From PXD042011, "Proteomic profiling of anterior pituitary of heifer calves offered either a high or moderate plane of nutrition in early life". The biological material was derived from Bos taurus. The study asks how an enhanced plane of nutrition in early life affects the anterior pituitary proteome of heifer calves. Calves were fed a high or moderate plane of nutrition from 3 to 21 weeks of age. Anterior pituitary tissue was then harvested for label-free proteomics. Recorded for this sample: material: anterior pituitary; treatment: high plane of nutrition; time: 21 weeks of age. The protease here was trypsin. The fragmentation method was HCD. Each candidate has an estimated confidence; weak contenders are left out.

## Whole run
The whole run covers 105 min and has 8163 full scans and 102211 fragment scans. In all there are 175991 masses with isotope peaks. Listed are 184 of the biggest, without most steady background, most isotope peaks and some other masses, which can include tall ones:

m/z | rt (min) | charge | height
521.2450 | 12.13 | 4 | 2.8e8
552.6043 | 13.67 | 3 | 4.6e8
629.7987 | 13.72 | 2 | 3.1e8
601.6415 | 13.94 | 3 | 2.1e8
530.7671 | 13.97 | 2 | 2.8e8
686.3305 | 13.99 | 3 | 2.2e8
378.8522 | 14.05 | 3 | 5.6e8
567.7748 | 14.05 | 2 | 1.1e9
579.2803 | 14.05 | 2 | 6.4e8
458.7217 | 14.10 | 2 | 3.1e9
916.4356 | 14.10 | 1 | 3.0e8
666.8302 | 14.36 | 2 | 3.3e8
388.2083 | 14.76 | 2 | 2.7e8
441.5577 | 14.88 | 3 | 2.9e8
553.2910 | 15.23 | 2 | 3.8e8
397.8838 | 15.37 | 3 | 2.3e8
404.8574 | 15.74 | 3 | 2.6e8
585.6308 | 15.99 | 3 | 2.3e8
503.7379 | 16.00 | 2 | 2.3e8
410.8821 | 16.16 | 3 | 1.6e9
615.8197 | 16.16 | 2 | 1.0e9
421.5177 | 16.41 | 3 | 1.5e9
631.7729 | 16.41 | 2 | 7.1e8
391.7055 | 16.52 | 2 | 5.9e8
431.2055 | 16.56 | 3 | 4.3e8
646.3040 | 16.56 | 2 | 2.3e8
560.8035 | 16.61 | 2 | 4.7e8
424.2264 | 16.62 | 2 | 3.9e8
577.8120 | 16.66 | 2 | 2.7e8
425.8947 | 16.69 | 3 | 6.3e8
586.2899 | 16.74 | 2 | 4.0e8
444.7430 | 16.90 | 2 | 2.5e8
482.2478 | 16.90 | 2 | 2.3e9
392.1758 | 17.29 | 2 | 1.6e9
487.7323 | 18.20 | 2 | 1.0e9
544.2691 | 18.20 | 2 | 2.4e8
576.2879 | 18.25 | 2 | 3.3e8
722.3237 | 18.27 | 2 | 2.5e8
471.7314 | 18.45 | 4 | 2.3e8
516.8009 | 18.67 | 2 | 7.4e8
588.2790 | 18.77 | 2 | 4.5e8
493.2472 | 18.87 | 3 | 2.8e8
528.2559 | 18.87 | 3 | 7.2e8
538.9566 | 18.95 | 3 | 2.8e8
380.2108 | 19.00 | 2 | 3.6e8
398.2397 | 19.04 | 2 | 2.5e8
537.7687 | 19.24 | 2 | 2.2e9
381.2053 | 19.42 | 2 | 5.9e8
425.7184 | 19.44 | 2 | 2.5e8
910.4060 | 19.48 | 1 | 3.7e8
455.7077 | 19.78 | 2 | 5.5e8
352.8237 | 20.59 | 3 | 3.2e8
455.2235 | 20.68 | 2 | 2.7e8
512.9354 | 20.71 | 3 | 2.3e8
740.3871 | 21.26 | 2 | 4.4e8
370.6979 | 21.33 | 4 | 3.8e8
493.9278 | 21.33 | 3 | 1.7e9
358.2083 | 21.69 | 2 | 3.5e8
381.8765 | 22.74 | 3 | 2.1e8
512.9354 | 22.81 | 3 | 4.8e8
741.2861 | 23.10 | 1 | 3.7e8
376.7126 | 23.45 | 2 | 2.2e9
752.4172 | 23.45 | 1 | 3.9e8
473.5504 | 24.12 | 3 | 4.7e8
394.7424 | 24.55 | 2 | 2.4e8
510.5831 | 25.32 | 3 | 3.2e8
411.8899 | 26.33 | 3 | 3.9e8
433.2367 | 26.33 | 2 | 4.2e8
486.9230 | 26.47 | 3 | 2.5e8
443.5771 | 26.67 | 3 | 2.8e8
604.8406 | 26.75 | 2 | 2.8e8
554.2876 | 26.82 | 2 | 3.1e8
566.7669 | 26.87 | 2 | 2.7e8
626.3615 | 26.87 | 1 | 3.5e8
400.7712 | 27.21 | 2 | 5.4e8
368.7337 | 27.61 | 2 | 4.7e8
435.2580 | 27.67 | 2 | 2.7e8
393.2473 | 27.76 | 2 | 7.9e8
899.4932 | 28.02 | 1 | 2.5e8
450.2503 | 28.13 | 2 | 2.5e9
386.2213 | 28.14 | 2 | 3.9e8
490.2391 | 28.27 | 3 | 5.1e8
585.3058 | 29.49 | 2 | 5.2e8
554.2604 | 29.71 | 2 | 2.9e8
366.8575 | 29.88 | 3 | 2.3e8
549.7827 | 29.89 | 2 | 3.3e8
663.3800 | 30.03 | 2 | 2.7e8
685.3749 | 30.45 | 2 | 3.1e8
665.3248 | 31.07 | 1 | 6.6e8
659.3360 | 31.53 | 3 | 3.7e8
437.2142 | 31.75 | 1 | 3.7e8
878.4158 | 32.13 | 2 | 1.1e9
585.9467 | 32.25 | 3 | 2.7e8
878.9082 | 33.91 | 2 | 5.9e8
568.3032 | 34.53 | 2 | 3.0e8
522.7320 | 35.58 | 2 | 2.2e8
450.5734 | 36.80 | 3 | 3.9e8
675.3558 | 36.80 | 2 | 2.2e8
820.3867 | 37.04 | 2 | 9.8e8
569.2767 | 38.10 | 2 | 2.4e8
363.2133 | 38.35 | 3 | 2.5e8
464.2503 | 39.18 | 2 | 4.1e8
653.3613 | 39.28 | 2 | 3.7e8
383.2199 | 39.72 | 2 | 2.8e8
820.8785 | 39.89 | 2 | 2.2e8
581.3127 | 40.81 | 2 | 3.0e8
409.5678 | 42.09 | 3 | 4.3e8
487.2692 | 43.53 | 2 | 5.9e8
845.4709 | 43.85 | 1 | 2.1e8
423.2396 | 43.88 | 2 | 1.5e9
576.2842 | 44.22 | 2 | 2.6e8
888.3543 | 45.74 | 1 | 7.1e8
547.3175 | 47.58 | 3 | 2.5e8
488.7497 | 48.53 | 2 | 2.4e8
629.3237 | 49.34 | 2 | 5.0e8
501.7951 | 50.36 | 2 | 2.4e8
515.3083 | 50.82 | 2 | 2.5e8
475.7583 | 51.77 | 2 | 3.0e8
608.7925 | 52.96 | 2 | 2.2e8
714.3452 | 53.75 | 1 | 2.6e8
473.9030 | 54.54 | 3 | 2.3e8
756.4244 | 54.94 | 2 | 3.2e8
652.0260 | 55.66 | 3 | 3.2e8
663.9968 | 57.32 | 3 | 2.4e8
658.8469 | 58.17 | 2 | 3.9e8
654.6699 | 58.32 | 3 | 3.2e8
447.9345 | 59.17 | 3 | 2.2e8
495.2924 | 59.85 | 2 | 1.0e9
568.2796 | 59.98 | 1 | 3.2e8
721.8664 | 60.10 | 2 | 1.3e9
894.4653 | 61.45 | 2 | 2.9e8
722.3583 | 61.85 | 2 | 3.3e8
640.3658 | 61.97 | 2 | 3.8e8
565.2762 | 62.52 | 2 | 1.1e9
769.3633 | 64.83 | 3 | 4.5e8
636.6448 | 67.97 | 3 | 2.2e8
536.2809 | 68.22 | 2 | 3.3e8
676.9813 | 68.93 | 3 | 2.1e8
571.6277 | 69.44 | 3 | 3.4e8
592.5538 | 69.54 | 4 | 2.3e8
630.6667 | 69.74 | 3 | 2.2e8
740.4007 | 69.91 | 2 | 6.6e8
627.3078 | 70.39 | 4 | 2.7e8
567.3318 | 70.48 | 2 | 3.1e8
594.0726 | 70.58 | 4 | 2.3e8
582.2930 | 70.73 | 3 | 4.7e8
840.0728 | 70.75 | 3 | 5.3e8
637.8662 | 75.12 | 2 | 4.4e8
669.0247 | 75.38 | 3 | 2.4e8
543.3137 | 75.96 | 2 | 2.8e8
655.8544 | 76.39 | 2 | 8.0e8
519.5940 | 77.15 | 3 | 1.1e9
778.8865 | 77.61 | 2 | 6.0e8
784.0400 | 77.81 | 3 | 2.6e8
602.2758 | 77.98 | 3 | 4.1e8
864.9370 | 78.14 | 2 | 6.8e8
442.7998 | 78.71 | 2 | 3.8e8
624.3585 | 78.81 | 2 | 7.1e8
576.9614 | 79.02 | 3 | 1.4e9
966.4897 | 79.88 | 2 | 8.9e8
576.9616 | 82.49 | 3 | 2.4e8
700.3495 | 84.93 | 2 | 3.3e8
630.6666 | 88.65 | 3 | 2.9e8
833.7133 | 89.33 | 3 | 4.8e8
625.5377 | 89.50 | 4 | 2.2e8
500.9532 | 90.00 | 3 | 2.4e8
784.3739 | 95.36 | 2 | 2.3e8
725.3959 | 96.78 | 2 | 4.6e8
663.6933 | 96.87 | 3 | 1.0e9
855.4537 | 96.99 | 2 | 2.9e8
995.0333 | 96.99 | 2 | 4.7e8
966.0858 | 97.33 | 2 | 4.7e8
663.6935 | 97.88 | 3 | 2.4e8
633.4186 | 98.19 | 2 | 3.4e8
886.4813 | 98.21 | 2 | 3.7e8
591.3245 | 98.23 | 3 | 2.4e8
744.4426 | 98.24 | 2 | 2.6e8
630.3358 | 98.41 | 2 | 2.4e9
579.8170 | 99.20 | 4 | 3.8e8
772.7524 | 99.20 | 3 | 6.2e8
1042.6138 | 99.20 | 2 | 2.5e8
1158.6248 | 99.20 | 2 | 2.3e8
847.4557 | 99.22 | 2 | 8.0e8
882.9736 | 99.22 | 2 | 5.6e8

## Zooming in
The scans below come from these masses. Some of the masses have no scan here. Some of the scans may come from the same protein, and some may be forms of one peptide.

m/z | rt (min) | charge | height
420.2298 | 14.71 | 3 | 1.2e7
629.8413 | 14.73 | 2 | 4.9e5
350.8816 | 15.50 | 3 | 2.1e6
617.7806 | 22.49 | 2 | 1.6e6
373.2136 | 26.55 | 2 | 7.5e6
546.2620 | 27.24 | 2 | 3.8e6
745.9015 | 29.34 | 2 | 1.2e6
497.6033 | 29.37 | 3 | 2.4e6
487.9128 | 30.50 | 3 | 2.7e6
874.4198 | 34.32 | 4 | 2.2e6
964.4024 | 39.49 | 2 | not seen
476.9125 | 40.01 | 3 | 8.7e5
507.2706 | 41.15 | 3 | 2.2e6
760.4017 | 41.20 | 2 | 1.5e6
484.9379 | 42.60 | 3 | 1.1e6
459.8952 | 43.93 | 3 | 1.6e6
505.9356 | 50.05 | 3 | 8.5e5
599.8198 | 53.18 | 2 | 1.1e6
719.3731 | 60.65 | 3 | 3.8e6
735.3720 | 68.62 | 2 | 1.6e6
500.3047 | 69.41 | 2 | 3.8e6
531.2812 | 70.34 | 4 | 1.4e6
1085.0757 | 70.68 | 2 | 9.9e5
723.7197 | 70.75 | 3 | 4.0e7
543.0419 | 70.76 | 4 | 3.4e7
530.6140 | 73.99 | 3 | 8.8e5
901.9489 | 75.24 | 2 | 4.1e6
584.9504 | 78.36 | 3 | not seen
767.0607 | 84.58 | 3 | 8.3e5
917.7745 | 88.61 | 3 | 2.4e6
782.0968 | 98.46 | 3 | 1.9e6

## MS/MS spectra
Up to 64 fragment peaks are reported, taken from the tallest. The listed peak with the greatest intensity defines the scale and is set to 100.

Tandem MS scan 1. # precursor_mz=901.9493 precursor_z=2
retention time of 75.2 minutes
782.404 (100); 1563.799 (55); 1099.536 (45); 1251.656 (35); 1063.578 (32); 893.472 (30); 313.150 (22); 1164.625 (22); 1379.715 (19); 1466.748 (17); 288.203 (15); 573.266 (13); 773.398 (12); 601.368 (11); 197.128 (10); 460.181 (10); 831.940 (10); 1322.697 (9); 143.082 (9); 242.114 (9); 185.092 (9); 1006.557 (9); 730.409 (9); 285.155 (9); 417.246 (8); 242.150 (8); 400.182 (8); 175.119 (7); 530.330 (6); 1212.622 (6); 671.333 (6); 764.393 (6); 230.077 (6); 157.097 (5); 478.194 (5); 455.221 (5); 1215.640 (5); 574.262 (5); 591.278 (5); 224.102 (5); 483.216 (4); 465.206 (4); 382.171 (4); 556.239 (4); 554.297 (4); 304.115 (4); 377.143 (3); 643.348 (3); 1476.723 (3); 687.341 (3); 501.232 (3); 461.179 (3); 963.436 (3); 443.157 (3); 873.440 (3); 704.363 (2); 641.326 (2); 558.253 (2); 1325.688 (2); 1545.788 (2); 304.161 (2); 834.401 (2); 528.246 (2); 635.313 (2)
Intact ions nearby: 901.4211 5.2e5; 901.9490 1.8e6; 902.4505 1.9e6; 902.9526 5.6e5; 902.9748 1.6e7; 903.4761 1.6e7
Potential peptides:
- DNFTLIPEGVNGIEER (98%)
From: Dihydropyrimidinase-related protein 1 (CRMP1, A0AAA9TEG5)
Fragment assignments: y1 (175.119), b2 (230.077), y2 (304.161), b3 (377.143), b4-H2O (460.181), b4 (478.194), b5-H2O (573.266), b5 (591.278), b6-NH3 (687.341), b6 (704.363), y8 (873.440), y10 (1099.536), y11 (1212.622)

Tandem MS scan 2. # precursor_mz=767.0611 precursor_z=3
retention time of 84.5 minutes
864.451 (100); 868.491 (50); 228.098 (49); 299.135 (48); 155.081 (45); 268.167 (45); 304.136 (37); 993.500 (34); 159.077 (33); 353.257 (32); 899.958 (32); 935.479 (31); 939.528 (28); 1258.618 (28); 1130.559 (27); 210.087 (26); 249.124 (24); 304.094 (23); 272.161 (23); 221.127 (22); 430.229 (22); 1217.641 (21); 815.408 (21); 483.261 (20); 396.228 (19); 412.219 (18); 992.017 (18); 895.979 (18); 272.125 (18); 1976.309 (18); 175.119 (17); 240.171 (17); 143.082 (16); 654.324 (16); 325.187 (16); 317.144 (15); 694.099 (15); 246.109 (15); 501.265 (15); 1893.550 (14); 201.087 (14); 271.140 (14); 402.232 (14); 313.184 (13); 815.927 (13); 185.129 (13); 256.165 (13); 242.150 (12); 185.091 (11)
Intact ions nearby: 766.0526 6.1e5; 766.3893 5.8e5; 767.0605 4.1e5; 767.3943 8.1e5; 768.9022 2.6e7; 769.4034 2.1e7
Potential peptides:
- ASSALAAVAAEVQHEPLSSAFSR (99%)
From: a variant or close relative of GSPT1 protein (GSPT1, A7YWL9)
Fragment assignments: internal AA (143.082), b2 (159.077), y1 (175.119), internal AL (185.129), internal AE (201.087), b3-H2O (228.098), internal AAV (242.150), b3 (246.109), internal ALA (256.165), internal AAE (272.125), internal SAL (272.161), b4-H2O (299.135), b4 (317.144), a5 (402.232), b5-H2O (412.219), b5 (430.229), b6-H2O (483.261), b6 (501.265), y6 (654.324), y8 (864.451), y17²⁺ (899.958), y18²⁺ (935.479), y19²⁺ (992.017), y9 (993.500), y10 (1130.559), y11 (1258.618)

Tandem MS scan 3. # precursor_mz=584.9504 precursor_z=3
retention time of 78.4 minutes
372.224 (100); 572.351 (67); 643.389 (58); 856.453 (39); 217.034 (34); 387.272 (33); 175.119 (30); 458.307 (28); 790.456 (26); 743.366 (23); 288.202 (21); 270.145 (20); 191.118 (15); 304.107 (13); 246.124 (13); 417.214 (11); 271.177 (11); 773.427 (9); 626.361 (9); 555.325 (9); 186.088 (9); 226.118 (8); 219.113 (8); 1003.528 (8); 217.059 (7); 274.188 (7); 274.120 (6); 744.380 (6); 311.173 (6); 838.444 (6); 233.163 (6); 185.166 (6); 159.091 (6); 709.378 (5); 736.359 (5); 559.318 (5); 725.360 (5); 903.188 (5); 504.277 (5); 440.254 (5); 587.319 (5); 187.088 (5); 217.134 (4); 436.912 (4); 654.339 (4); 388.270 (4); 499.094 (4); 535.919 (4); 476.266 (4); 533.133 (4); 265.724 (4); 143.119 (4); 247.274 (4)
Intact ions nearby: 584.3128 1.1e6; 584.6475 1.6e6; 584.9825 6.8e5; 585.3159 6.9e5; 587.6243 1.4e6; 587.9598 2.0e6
Potential peptides: no peptide assigned

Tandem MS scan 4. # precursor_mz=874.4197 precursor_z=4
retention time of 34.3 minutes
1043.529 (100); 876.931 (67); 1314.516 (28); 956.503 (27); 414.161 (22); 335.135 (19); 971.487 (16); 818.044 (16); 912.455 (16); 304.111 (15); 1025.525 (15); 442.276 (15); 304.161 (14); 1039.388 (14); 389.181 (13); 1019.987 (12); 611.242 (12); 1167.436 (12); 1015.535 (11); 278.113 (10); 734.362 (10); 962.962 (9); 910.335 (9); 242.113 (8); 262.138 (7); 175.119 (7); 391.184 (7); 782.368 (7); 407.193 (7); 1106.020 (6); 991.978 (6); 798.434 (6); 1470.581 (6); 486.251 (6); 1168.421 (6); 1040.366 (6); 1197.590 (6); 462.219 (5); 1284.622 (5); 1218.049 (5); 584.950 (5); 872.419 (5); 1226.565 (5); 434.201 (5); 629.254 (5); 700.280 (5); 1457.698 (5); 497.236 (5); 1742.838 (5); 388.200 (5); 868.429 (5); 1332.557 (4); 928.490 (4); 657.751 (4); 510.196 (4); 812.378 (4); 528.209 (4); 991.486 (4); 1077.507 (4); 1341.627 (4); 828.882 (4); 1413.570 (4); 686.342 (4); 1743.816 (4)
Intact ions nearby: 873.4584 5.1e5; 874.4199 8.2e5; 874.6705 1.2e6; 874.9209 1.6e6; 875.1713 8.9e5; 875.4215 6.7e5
Potential peptides:
- VSVRPQMSASPGSGDGGTAPSTPVAGGDERPGVEER (90%)
From: Extended synaptotagmin-2 (ESYT2, A0AAA9SS32)
Fragment assignments: y1 (175.119), internal SPG (242.113), y2 (304.161), internal PGSGD (414.161), b4 (442.276), y8²⁺ (486.251), internal PVAGGD (497.236), y17³⁺ (584.950), y6 (686.342), y14²⁺ (734.362), b7 (798.434), y26³⁺ (818.044), b8-NH3 (868.429), y17²⁺ (876.931), y18²⁺ (912.455), b9 (956.503), y19²⁺ (962.962), y8 (971.487), y20²⁺ (991.486), a10 (1015.535), y21²⁺ (1019.987), b10-H2O (1025.525), b10 (1043.529), y22²⁺ (1077.507), y23²⁺ (1106.020), b12 (1197.590), y26-NH3²⁺ (1218.049), y26²⁺ (1226.565), b13 (1284.622), b19 (1742.838)
Probably mixed in: YNGVFQEC[Carbamidomethyl]C[Carbamidomethyl]QAEDK (2+, m/z 874.36): y2 (262.138), b2 (278.113), b3 (335.135), y3 (391.184), b4 (434.201), y4 (462.219), y7 (910.335), y9 (1167.436), y10 (1314.516), y11 (1413.570)

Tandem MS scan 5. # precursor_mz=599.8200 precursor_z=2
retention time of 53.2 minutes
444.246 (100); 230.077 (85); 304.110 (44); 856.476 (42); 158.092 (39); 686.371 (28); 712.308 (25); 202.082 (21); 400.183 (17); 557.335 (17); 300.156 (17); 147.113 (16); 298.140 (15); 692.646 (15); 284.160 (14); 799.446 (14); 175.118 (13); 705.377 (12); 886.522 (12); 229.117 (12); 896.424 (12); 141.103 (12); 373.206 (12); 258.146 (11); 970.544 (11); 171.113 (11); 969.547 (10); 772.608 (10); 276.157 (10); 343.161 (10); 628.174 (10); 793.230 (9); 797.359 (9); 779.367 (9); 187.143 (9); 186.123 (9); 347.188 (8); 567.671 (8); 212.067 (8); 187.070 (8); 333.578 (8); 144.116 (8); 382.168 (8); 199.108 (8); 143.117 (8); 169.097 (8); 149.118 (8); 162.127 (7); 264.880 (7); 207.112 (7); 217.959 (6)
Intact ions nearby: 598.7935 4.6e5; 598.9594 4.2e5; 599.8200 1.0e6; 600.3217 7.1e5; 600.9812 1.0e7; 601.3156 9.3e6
Potential peptides:
- NDLPSPSILDK (90%)
From: Unconventional myosin-Ia (MYO1A, P10568)
Fragment assignments: y1 (147.113), a2 (202.082), b2-H2O (212.067), b2 (230.077), b3 (343.161), y5-H2O (557.335), y8 (856.476)

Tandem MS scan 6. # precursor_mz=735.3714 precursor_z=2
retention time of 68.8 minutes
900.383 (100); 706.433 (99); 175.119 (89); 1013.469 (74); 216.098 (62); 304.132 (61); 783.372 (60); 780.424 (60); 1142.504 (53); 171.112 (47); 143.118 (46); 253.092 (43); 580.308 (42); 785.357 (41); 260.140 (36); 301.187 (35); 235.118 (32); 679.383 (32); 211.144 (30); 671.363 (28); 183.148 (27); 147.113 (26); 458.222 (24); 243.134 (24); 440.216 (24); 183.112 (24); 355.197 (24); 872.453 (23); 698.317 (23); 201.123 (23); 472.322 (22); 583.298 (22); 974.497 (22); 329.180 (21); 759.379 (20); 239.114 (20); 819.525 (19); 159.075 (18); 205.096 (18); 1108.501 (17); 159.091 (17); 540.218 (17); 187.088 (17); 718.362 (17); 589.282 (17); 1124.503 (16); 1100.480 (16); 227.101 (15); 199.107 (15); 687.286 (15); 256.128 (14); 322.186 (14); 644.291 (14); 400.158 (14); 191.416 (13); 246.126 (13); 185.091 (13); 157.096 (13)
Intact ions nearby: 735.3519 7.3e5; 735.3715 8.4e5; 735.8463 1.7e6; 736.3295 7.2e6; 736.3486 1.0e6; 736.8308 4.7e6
Potential peptides: none found
Several fragments fit a peptide of similar m/z: TGGLEIDSDFGGFR (2+, m/z 735.85): b2 (159.075), y1 (175.119), b3 (216.098), y2 (322.186), b4 (329.180), b5 (458.222), y5 (583.298), y7 (785.357), y8 (900.383), y9 (1013.469), y10 (1142.504)

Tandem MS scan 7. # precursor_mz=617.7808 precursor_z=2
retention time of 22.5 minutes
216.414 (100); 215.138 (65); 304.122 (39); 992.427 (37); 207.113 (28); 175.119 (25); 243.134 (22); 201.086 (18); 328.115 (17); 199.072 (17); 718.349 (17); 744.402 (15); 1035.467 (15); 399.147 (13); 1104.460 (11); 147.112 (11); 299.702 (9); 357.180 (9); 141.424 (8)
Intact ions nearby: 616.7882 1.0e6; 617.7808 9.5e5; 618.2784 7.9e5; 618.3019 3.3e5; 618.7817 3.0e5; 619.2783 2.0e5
Potential peptides: none found

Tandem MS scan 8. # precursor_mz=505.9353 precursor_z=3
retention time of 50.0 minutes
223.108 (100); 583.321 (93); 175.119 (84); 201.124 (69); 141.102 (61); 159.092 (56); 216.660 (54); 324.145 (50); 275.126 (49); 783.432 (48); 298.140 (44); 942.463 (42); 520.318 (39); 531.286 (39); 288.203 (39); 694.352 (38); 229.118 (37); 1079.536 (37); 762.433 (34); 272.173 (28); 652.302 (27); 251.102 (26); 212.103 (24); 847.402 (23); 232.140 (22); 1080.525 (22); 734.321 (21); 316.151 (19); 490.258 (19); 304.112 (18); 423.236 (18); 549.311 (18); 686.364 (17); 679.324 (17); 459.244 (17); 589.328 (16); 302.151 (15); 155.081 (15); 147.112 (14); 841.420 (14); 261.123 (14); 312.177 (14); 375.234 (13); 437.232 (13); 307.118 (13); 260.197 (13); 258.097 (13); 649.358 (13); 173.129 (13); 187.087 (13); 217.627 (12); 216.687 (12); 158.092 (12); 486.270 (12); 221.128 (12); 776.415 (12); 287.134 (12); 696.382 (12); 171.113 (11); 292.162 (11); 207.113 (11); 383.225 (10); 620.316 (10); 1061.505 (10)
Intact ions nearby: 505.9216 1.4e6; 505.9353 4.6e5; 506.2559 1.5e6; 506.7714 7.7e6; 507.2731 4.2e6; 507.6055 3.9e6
Potential peptides:
- LGVTNAIISHYDGR (90%)
From: Nucleolar protein 1 (NOP2, F1N3G2)
Fragment assignments: y1-NH3 (158.092), b2 (171.113), y1 (175.119), y2 (232.140), y5²⁺ (324.145), y6 (734.321), y7 (847.402)

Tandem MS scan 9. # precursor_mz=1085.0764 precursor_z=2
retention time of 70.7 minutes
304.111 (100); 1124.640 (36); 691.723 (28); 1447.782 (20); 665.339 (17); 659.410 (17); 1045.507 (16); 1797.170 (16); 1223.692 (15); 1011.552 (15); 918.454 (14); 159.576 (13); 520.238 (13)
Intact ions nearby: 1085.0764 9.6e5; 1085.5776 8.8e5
Potential peptides:
- FENAFLSHVISQHQALLSK (90%)
From: ATP synthase F(1) complex subunit alpha, mitochondrial (ATP5F1A, P19483)
Fragment assignments: y6 (659.410), y9 (1011.552), b9 (1045.507), y10 (1124.640), y11 (1223.692), y13 (1447.782)

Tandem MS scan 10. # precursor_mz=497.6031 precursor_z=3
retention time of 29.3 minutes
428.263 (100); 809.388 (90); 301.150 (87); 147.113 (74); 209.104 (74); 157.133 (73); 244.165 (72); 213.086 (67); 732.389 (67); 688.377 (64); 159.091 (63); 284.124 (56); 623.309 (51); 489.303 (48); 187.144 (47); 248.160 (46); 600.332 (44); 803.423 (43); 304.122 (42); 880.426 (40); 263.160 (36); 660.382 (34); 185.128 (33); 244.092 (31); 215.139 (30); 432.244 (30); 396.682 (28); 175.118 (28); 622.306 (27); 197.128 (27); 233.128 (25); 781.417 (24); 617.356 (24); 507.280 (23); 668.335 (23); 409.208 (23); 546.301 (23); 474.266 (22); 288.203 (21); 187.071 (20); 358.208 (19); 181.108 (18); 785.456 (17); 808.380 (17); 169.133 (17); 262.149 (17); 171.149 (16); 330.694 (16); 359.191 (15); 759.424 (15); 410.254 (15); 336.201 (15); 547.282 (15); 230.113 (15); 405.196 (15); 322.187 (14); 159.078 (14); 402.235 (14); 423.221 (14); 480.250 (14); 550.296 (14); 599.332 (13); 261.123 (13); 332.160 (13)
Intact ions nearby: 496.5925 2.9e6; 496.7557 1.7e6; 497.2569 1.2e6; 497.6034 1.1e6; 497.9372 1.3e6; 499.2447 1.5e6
Potential peptides:
- GRLTPYADQLQTK (99%)
From: Apolipoprotein A-IV (APOA4, Q32PJ2)
Fragment assignments: y1 (147.113), y2 (248.160), b5²⁺ (263.160), internal PYA (332.160), y3-H2O (358.208), y3-NH3 (359.191), b4-H2O (410.254), b4 (428.263), y4 (489.303), y5-NH3 (600.332), y5 (617.356), a6 (660.382), b6 (688.377), y6 (732.389), b7 (759.424), y7 (803.423)

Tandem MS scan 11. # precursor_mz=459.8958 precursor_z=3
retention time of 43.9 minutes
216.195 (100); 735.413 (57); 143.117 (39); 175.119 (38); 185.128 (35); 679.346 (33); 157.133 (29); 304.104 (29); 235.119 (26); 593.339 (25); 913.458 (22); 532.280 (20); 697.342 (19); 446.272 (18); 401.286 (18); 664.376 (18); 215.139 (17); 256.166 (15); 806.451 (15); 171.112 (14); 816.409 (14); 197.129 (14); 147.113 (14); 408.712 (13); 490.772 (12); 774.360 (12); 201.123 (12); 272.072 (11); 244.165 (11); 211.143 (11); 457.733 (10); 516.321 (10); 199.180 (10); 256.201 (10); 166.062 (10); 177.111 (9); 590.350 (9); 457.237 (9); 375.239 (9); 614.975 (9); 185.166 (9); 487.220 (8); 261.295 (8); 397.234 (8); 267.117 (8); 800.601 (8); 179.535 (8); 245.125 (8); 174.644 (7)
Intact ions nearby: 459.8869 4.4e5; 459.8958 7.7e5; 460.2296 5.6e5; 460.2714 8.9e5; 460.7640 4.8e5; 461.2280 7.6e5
Potential peptides:
- LGMYPHFNSVGR (99%)
From: Hyaluronidase-2 (HYAL2, Q8SQG8)
Fragment assignments: a2 (143.117), b2 (171.112), y1 (175.119), y7²⁺ (408.712), y8²⁺ (457.237), y5 (532.280), y6 (679.346), y7 (816.409), y8 (913.458)

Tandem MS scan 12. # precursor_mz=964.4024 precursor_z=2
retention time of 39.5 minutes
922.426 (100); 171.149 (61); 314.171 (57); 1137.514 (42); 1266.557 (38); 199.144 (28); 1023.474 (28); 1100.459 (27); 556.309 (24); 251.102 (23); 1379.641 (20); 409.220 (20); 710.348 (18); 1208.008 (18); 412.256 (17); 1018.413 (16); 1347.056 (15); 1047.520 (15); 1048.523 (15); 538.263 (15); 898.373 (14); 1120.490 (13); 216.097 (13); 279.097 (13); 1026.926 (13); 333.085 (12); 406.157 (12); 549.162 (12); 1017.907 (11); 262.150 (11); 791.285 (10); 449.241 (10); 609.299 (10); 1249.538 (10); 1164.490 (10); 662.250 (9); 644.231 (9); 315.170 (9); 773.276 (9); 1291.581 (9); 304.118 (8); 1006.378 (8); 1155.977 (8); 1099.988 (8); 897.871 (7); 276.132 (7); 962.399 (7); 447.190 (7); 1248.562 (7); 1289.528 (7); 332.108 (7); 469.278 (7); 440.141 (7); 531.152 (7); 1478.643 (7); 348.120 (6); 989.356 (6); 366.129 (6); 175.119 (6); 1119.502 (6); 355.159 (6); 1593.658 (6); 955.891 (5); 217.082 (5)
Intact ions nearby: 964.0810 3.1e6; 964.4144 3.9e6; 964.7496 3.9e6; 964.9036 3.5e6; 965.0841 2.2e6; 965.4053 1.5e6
Potential peptides:
- TDDGC[Carbamidomethyl]LENTPDTAEFSR (99%)
From: Neuroendocrine protein 7B2 (SCG5, Q2HJG0)
Fragment assignments: y1 (175.119), internal NT (216.097), b2 (217.082), y2 (262.150), a3 (304.118), b3 (332.108), internal DGC[Carbamidomethyl] (333.085), y3 (409.220), b5-H2O (531.152), y4 (538.263), b5 (549.162), y5 (609.299), b6-H2O (644.231), b6 (662.250), y6 (710.348), b7-H2O (773.276), b7 (791.285), y8 (922.426), precursor-NH3²⁺ (955.891), b9-NH3 (989.356), b9 (1006.378), y9 (1023.474), y10-H2O (1119.502), y10-NH3 (1120.490), y10 (1137.514), y11-H2O (1248.562), y11-NH3 (1249.538), y11 (1266.557), y12 (1379.641)
Probably mixed in: VVDYSQFQESDDADEDYGRDSGPPAK (3+, m/z 964.08): b2 (199.144), b3 (314.171), y4 (412.256), y5 (469.278), y6 (556.309), y10 (1047.520)

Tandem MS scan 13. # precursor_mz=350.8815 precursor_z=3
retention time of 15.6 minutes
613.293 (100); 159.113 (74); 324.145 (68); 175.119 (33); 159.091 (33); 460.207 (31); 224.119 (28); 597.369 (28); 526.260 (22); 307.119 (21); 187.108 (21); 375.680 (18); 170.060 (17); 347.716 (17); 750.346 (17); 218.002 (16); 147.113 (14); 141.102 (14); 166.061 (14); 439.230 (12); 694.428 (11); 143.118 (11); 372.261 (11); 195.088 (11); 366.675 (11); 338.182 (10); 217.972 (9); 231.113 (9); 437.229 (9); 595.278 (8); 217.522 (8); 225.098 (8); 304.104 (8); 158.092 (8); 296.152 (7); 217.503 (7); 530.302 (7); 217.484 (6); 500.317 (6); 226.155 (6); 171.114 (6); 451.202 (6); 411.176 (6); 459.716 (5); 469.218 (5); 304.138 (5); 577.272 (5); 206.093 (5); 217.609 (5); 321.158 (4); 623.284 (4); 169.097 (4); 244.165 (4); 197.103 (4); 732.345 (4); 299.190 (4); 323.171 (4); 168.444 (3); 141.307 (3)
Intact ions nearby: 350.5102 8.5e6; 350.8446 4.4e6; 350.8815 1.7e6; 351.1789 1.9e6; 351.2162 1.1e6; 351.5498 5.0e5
Potential peptides:
- SVVAPPGAPKK (99%)
From: GSPT1 protein (GSPT1, A7YWL9)
Fragment assignments: y1 (147.113), a2 (159.113), b2-H2O (169.097), b2 (187.108), y6²⁺ (299.190), internal APPG (323.171), y7²⁺ (347.716), y3 (372.261), y5 (500.317), y6 (597.369), y7 (694.428)
Probably mixed in: IWHSSTYR (3+, m/z 350.51): y1 (175.119), y2 (338.182), b3 (437.229), y3 (439.230), y4 (526.260), y5 (613.293)

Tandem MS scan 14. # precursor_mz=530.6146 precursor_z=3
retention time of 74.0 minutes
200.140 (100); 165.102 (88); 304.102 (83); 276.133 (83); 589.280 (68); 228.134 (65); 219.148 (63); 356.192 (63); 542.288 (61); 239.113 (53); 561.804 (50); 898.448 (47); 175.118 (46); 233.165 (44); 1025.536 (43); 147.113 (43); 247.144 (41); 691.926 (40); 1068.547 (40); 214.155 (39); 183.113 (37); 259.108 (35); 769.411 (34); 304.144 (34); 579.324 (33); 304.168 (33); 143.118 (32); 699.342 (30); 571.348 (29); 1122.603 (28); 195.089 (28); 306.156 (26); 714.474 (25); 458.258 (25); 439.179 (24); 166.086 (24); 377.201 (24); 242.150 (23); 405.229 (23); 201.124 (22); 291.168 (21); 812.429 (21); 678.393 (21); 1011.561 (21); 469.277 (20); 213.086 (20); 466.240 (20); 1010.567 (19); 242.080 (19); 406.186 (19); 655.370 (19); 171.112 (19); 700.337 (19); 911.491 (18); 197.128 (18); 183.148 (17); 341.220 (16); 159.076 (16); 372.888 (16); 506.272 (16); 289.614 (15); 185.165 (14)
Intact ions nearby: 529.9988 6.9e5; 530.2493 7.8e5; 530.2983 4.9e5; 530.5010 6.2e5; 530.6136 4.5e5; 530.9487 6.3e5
Potential peptides:
- FQFVGIENIHVMR (99%)
From: Myotubularin related protein 6 (MTMR6, A0AAA9S5S3)
Fragment assignments: y1 (175.118), b2-NH3 (259.108), b2 (276.133), y2 (306.156), y3 (405.229), y8²⁺ (506.272), y4 (542.288), y5 (655.370), b12-H2O²⁺ (699.342), y6 (769.411), y7 (898.448), y9 (1068.547)

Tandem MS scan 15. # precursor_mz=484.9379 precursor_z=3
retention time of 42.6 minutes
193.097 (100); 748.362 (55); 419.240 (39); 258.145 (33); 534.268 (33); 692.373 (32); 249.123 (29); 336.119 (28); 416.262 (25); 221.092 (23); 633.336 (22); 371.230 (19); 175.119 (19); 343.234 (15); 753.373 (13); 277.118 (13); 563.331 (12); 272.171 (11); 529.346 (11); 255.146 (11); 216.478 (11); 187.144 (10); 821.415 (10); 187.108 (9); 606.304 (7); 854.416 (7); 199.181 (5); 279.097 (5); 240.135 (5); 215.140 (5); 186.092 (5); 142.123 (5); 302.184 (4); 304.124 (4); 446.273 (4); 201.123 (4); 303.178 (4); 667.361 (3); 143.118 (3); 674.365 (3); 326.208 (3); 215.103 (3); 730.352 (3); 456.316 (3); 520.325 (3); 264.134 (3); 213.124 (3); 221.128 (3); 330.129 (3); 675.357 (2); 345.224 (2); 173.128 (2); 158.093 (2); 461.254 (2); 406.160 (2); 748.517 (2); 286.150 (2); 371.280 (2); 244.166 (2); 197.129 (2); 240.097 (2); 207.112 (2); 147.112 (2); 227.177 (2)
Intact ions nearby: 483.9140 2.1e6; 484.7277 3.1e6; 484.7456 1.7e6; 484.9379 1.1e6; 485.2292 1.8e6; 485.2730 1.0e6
Potential peptides:
- LLHGVM[Oxidation]EQLGIAR (70%)
From: Neuroendocrine protein 7B2 (SCG5, Q2HJG0), if the peptide is right
Fragment assignments: y1-NH3 (158.093), y1 (175.119), a2 (199.181), b2 (227.177), y4 (416.262), b5 (520.325), y5 (529.346), b6 (667.361)

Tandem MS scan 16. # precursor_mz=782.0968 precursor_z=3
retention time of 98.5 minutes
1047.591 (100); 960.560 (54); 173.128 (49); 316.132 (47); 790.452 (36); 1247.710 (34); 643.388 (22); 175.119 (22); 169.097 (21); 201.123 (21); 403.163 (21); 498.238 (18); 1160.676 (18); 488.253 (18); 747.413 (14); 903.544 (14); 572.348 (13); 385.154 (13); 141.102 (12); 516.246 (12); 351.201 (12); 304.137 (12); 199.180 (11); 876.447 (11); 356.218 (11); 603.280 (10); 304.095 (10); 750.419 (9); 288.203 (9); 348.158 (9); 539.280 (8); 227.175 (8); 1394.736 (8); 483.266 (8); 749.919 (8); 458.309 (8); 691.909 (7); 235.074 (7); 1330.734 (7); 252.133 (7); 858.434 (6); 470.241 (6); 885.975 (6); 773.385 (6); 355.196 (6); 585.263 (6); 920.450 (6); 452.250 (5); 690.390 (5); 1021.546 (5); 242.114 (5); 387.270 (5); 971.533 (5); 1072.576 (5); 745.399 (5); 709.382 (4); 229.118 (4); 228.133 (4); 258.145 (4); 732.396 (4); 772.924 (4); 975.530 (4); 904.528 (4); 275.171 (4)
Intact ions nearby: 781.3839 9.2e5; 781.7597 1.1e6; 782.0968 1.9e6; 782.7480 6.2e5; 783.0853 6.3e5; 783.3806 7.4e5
Potential peptides:
- SLTGTLYLTATHLLFIDAHQK picked at isotope +1 (75%)
From: Myotubularin related protein 6 (MTMR6, A0AAA9S5S3), if the peptide is right
Fragment assignments: a2 (173.128), b2 (201.123), y2-NH3 (258.145), y2 (275.171), y4 (483.266), y7 (858.434), y15²⁺ (885.975), y8 (971.533), b10 (1021.546)

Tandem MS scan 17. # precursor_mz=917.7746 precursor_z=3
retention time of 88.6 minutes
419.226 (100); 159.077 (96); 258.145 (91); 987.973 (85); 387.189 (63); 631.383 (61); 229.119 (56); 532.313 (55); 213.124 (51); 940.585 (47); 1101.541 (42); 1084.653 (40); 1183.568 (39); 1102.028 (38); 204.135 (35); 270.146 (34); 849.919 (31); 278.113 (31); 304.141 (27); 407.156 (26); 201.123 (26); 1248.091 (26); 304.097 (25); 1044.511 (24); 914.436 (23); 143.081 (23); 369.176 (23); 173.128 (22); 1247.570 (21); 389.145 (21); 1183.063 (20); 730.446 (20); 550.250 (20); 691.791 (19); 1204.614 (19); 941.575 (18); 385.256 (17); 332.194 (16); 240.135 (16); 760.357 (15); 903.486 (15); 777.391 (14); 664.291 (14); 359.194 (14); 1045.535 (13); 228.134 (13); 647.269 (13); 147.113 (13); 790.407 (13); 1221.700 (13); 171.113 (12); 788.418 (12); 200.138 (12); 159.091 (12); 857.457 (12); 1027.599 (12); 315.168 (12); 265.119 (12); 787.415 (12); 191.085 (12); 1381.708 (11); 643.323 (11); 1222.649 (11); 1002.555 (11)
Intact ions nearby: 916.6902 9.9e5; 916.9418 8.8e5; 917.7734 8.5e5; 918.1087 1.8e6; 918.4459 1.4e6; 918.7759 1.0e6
Potential peptides:
- SAVEYNIFEGMEC[Carbamidomethyl]HGSPLVVISQGK (99%)
From: Dihydropyrimidinase-related protein 1 (CRMP1, A0AAA9TEG5)
Fragment assignments: y1 (147.113), b2 (159.077), internal AV (171.113), internal IS-CO (173.128), internal NI-CO (200.138), internal IS (201.123), y2 (204.135), internal NI (228.134), internal VE (229.119), b3-H2O (240.135), b3 (258.145), internal YN (278.113), y3-NH3 (315.168), y3 (332.194), a4 (359.194), b4-H2O (369.176), b4 (387.189), internal EYN-H2O (389.145), internal EYN (407.156), y4 (419.226), y5 (532.313), b5 (550.250), y6 (631.383), b6-NH3 (647.269), b6 (664.291), y7 (730.446), b7-NH3 (760.357), b7 (777.391), y16²⁺ (849.919), y17²⁺ (914.436), y9 (940.585), y18²⁺ (987.973), y10 (1027.599), y19²⁺ (1044.511), y11 (1084.653), y20²⁺ (1101.541), y21²⁺ (1183.063), y21²⁺ M+1 (1183.568), y12 (1221.700), y22²⁺ (1247.570), y13 (1381.708)

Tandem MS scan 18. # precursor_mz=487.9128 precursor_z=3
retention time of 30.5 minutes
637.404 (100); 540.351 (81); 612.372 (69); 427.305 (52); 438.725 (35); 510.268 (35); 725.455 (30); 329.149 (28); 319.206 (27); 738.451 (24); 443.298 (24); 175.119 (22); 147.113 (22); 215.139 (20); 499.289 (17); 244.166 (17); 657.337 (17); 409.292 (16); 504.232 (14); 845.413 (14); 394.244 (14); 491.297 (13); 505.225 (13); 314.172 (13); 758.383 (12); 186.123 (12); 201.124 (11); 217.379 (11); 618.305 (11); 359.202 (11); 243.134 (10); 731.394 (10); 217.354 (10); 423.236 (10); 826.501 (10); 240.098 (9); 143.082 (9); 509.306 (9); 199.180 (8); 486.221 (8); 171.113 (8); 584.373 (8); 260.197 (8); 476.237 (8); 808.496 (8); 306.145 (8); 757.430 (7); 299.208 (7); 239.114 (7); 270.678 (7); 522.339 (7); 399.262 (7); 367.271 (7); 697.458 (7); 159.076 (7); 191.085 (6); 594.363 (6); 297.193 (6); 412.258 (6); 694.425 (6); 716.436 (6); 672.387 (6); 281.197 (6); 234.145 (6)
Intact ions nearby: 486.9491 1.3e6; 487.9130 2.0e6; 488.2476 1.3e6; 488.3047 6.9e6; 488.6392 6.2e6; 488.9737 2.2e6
Potential peptides:
- GAHTHLSTFSFTR (90%)
From: Extended synaptotagmin-2 (ESYT2, A0AAA9SS32)
Fragment assignments: y1 (175.119), y3 (423.236), a5 (476.237), b5-H2O (486.221), b5 (504.232), y4 (510.268), y5 (657.337), y6 (758.383), y7 (845.413)
Probably mixed in: GKLEAIITPPPAKK (3+, m/z 488.30): y1 (147.113), b2 (186.123), b3 (299.208), y4 (443.298), b5 (499.289), y5 (540.351), b6 (612.372), y6 (637.404), b7 (725.455), y7 (738.451), b8 (826.501)

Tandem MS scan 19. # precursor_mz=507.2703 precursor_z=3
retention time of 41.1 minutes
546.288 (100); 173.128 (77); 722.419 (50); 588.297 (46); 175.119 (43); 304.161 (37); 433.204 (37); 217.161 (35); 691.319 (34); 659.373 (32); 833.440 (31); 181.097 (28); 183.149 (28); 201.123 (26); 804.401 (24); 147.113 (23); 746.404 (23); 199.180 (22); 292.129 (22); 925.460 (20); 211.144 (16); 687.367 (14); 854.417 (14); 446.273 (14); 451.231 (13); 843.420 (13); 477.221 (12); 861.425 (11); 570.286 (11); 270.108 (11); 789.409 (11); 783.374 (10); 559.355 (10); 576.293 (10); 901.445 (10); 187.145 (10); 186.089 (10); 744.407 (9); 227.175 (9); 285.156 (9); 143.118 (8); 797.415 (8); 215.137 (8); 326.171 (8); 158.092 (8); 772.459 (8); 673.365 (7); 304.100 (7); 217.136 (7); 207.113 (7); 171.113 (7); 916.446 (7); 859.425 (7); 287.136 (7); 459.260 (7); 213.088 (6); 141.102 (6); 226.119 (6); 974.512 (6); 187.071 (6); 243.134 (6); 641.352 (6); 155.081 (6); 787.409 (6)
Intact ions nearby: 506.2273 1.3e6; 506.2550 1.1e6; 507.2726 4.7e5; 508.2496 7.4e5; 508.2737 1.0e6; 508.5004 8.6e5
Potential peptides:
- KTGTAEVSSILEER (99%)
From: ATP synthase F(1) complex subunit alpha, mitochondrial (ATP5F1A, P19483)
Fragment assignments: y1-NH3 (158.092), y1 (175.119), y2-NH3 (287.136), y2 (304.161), y3 (433.204), b5 (459.260), y4 (546.288), b6-H2O (570.286), b6 (588.297), y5 (659.373), b7 (687.367), y6 (746.404), y7 (833.440), b9-H2O (843.420), b9 (861.425), b10 (974.512)

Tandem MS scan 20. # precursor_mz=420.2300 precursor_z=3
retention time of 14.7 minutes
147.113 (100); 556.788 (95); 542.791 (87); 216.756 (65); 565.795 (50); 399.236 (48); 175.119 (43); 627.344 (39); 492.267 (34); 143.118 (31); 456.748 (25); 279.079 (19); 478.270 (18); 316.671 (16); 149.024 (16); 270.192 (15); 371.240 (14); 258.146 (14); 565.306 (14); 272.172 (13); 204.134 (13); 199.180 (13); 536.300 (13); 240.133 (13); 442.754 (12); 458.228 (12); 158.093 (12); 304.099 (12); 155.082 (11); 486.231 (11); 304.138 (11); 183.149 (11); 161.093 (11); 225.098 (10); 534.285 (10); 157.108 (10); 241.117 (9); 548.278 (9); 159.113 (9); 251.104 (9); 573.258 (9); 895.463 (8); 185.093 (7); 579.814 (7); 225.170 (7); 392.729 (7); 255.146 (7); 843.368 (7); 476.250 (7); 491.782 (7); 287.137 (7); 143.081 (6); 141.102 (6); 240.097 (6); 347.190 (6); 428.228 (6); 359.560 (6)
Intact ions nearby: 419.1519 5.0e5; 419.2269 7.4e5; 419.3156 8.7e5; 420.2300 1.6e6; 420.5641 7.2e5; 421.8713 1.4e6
Potential peptides:
- RLEIDREAEK (99%)
From: Leucine-rich repeat-containing protein 59 (LRRC59, Q5E9X4)
Fragment assignments: y1 (147.113), y2-H2O (258.146), b2 (270.192), y5²⁺ (316.671), y3 (347.190), a3 (371.240), b3 (399.236), b7²⁺ (456.748), y4-H2O (458.228), internal REAE (486.231), b8²⁺ (492.267), y9-H2O²⁺ (542.791), b9-NH3²⁺ (548.278), b9²⁺ (556.788), b5 (627.344), b7-NH3 (895.463)

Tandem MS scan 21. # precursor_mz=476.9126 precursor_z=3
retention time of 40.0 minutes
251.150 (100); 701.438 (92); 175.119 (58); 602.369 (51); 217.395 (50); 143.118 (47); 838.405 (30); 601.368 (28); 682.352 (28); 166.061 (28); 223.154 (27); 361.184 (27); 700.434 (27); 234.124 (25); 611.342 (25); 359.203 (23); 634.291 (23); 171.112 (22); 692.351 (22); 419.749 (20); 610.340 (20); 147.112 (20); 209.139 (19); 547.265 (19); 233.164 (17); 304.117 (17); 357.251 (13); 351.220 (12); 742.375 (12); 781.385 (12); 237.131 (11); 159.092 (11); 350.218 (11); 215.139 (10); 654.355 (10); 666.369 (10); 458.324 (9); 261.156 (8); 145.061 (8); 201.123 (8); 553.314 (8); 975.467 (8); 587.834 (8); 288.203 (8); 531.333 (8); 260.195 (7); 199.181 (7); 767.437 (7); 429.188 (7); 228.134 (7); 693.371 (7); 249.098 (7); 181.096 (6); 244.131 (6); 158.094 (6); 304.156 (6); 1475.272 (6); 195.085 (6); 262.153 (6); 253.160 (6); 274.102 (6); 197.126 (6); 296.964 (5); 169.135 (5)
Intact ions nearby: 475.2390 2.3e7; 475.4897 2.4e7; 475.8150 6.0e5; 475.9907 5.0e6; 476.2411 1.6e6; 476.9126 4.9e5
Potential peptides:
- LRPEGELSWADR (99%)
From: Hyaluronidase-2 (HYAL2, Q8SQG8)
Fragment assignments: y1-NH3 (158.094), imm. W (159.092), y1 (175.119), y3²⁺ (181.096), b3-NH3 (350.218), y3 (361.184), y4 (547.265), b5 (553.314), y5 (634.291), a6 (654.355), b6 (682.352)

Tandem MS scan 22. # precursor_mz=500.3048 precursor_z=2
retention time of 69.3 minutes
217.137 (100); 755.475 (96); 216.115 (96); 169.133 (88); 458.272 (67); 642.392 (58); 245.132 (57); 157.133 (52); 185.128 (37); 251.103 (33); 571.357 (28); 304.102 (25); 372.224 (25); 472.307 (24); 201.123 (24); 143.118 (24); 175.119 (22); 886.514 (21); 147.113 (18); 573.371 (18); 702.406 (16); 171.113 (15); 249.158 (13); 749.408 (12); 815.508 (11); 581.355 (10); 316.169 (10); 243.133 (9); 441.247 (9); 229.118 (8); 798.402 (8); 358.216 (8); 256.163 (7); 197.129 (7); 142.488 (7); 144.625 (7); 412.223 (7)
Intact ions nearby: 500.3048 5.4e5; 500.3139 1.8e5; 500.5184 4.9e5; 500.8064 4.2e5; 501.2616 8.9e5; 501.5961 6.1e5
Potential peptides:
- IMLALPSVR (99%)
From: Protein phosphatase 1 regulatory subunit 7 (PPP1R7, Q3T0W4)
Fragment assignments: internal LA-CO (157.133), y1 (175.119), internal LA (185.128), a2 (217.137), b2 (245.132), internal MLA (316.169), b3 (358.216), y4-NH3 (441.247), y4 (458.272), y5 (571.357), y6 (642.392), y7 (755.475), y8 (886.514)

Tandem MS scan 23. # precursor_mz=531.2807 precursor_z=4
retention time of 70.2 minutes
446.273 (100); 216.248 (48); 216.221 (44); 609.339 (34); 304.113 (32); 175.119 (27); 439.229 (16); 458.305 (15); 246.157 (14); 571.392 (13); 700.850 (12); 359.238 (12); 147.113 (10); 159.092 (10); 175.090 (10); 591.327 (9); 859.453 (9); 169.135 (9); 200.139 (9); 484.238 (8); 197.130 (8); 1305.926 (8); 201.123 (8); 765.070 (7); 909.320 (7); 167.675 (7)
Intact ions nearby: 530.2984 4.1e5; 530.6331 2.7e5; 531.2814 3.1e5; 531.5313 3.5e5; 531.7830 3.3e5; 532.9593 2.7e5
Potential peptides:
- WSVHIAMHPQVNIYSLAR (90%)
From: Fascin (FSCN1, Q3MHK9)
Fragment assignments: imm. W (159.092), y1 (175.119), internal SL (201.123), y2 (246.157), y3 (359.238), internal PQVN (439.229), y4 (446.273), y5-H2O (591.327), y5 (609.339), b12²⁺ (700.850)

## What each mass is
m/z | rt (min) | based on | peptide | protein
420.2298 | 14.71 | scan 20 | RLEIDREAEK | LRRC59
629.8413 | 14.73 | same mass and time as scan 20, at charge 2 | RLEIDREAEK | LRRC59
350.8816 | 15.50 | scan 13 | SVVAPPGAPKK | GSPT1
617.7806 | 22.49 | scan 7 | no label | -
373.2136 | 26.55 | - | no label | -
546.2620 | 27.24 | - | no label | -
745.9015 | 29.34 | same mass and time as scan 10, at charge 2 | GRLTPYADQLQTK | APOA4
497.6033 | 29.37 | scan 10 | GRLTPYADQLQTK | APOA4
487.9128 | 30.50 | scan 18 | GAHTHLSTFSFTR | ESYT2
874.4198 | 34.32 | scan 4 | VSVRPQMSASPGSGDGGTAPSTPVAGGDERPGVEER | ESYT2
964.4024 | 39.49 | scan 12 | TDDGC[Carbamidomethyl]LENTPDTAEFSR | SCG5
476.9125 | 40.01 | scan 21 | LRPEGELSWADR | HYAL2
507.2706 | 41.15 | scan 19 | KTGTAEVSSILEER | ATP5F1A
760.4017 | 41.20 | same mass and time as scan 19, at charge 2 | KTGTAEVSSILEER | ATP5F1A
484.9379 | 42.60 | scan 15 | LLHGVM[Oxidation]EQLGIAR (uncertain) | SCG5, if the peptide is right
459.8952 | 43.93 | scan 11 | LGMYPHFNSVGR | HYAL2
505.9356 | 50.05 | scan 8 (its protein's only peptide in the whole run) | LGVTNAIISHYDGR | NOP2 (rests on one peptide)
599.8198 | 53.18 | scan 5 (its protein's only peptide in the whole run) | NDLPSPSILDK | MYO1A (rests on one peptide)
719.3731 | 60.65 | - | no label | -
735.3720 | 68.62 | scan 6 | no label | -
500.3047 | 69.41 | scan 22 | IMLALPSVR | PPP1R7
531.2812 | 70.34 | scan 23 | WSVHIAMHPQVNIYSLAR | FSCN1
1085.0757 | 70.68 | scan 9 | FENAFLSHVISQHQALLSK | ATP5F1A
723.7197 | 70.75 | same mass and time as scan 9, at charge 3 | FENAFLSHVISQHQALLSK | ATP5F1A
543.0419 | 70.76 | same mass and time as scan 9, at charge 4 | FENAFLSHVISQHQALLSK | ATP5F1A
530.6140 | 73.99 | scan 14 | FQFVGIENIHVMR | MTMR6
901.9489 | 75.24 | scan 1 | DNFTLIPEGVNGIEER | CRMP1
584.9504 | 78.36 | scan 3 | no label | -
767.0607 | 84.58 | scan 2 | ASSALAAVAAEVQHEPLSSAFSR | a variant or close relative of GSPT1
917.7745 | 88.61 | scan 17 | SAVEYNIFEGMEC[Carbamidomethyl]HGSPLVVISQGK | CRMP1
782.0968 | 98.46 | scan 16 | SLTGTLYLTATHLLFIDAHQK picked at isotope +1 (uncertain) | MTMR6, if the peptide is right

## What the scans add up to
- Scans 1 and 17: 2 peptides of Dihydropyrimidinase-related protein 1 (CRMP1, A0AAA9TEG5). These scans cover residues 460-475 and 541-565 of its 686 residues.
- Scans 2 and 13: 2 peptides of GSPT1 protein (GSPT1, A7YWL9) or of its close relatives.
- Scans 4 and 18: 2 peptides of Extended synaptotagmin-2 (ESYT2, A0AAA9SS32). These scans cover residues 210-222 and 688-723 of its 929 residues.
- Scans 9 and 19: 2 peptides of ATP synthase F(1) complex subunit alpha, mitochondrial (ATP5F1A, P19483). These scans cover residues 45-58 and 507-525 of its 553 residues.
- Scans 11 and 21: 2 peptides of Hyaluronidase-2 (HYAL2, Q8SQG8). These scans cover residues 86-97 and 410-421 of its 473 residues.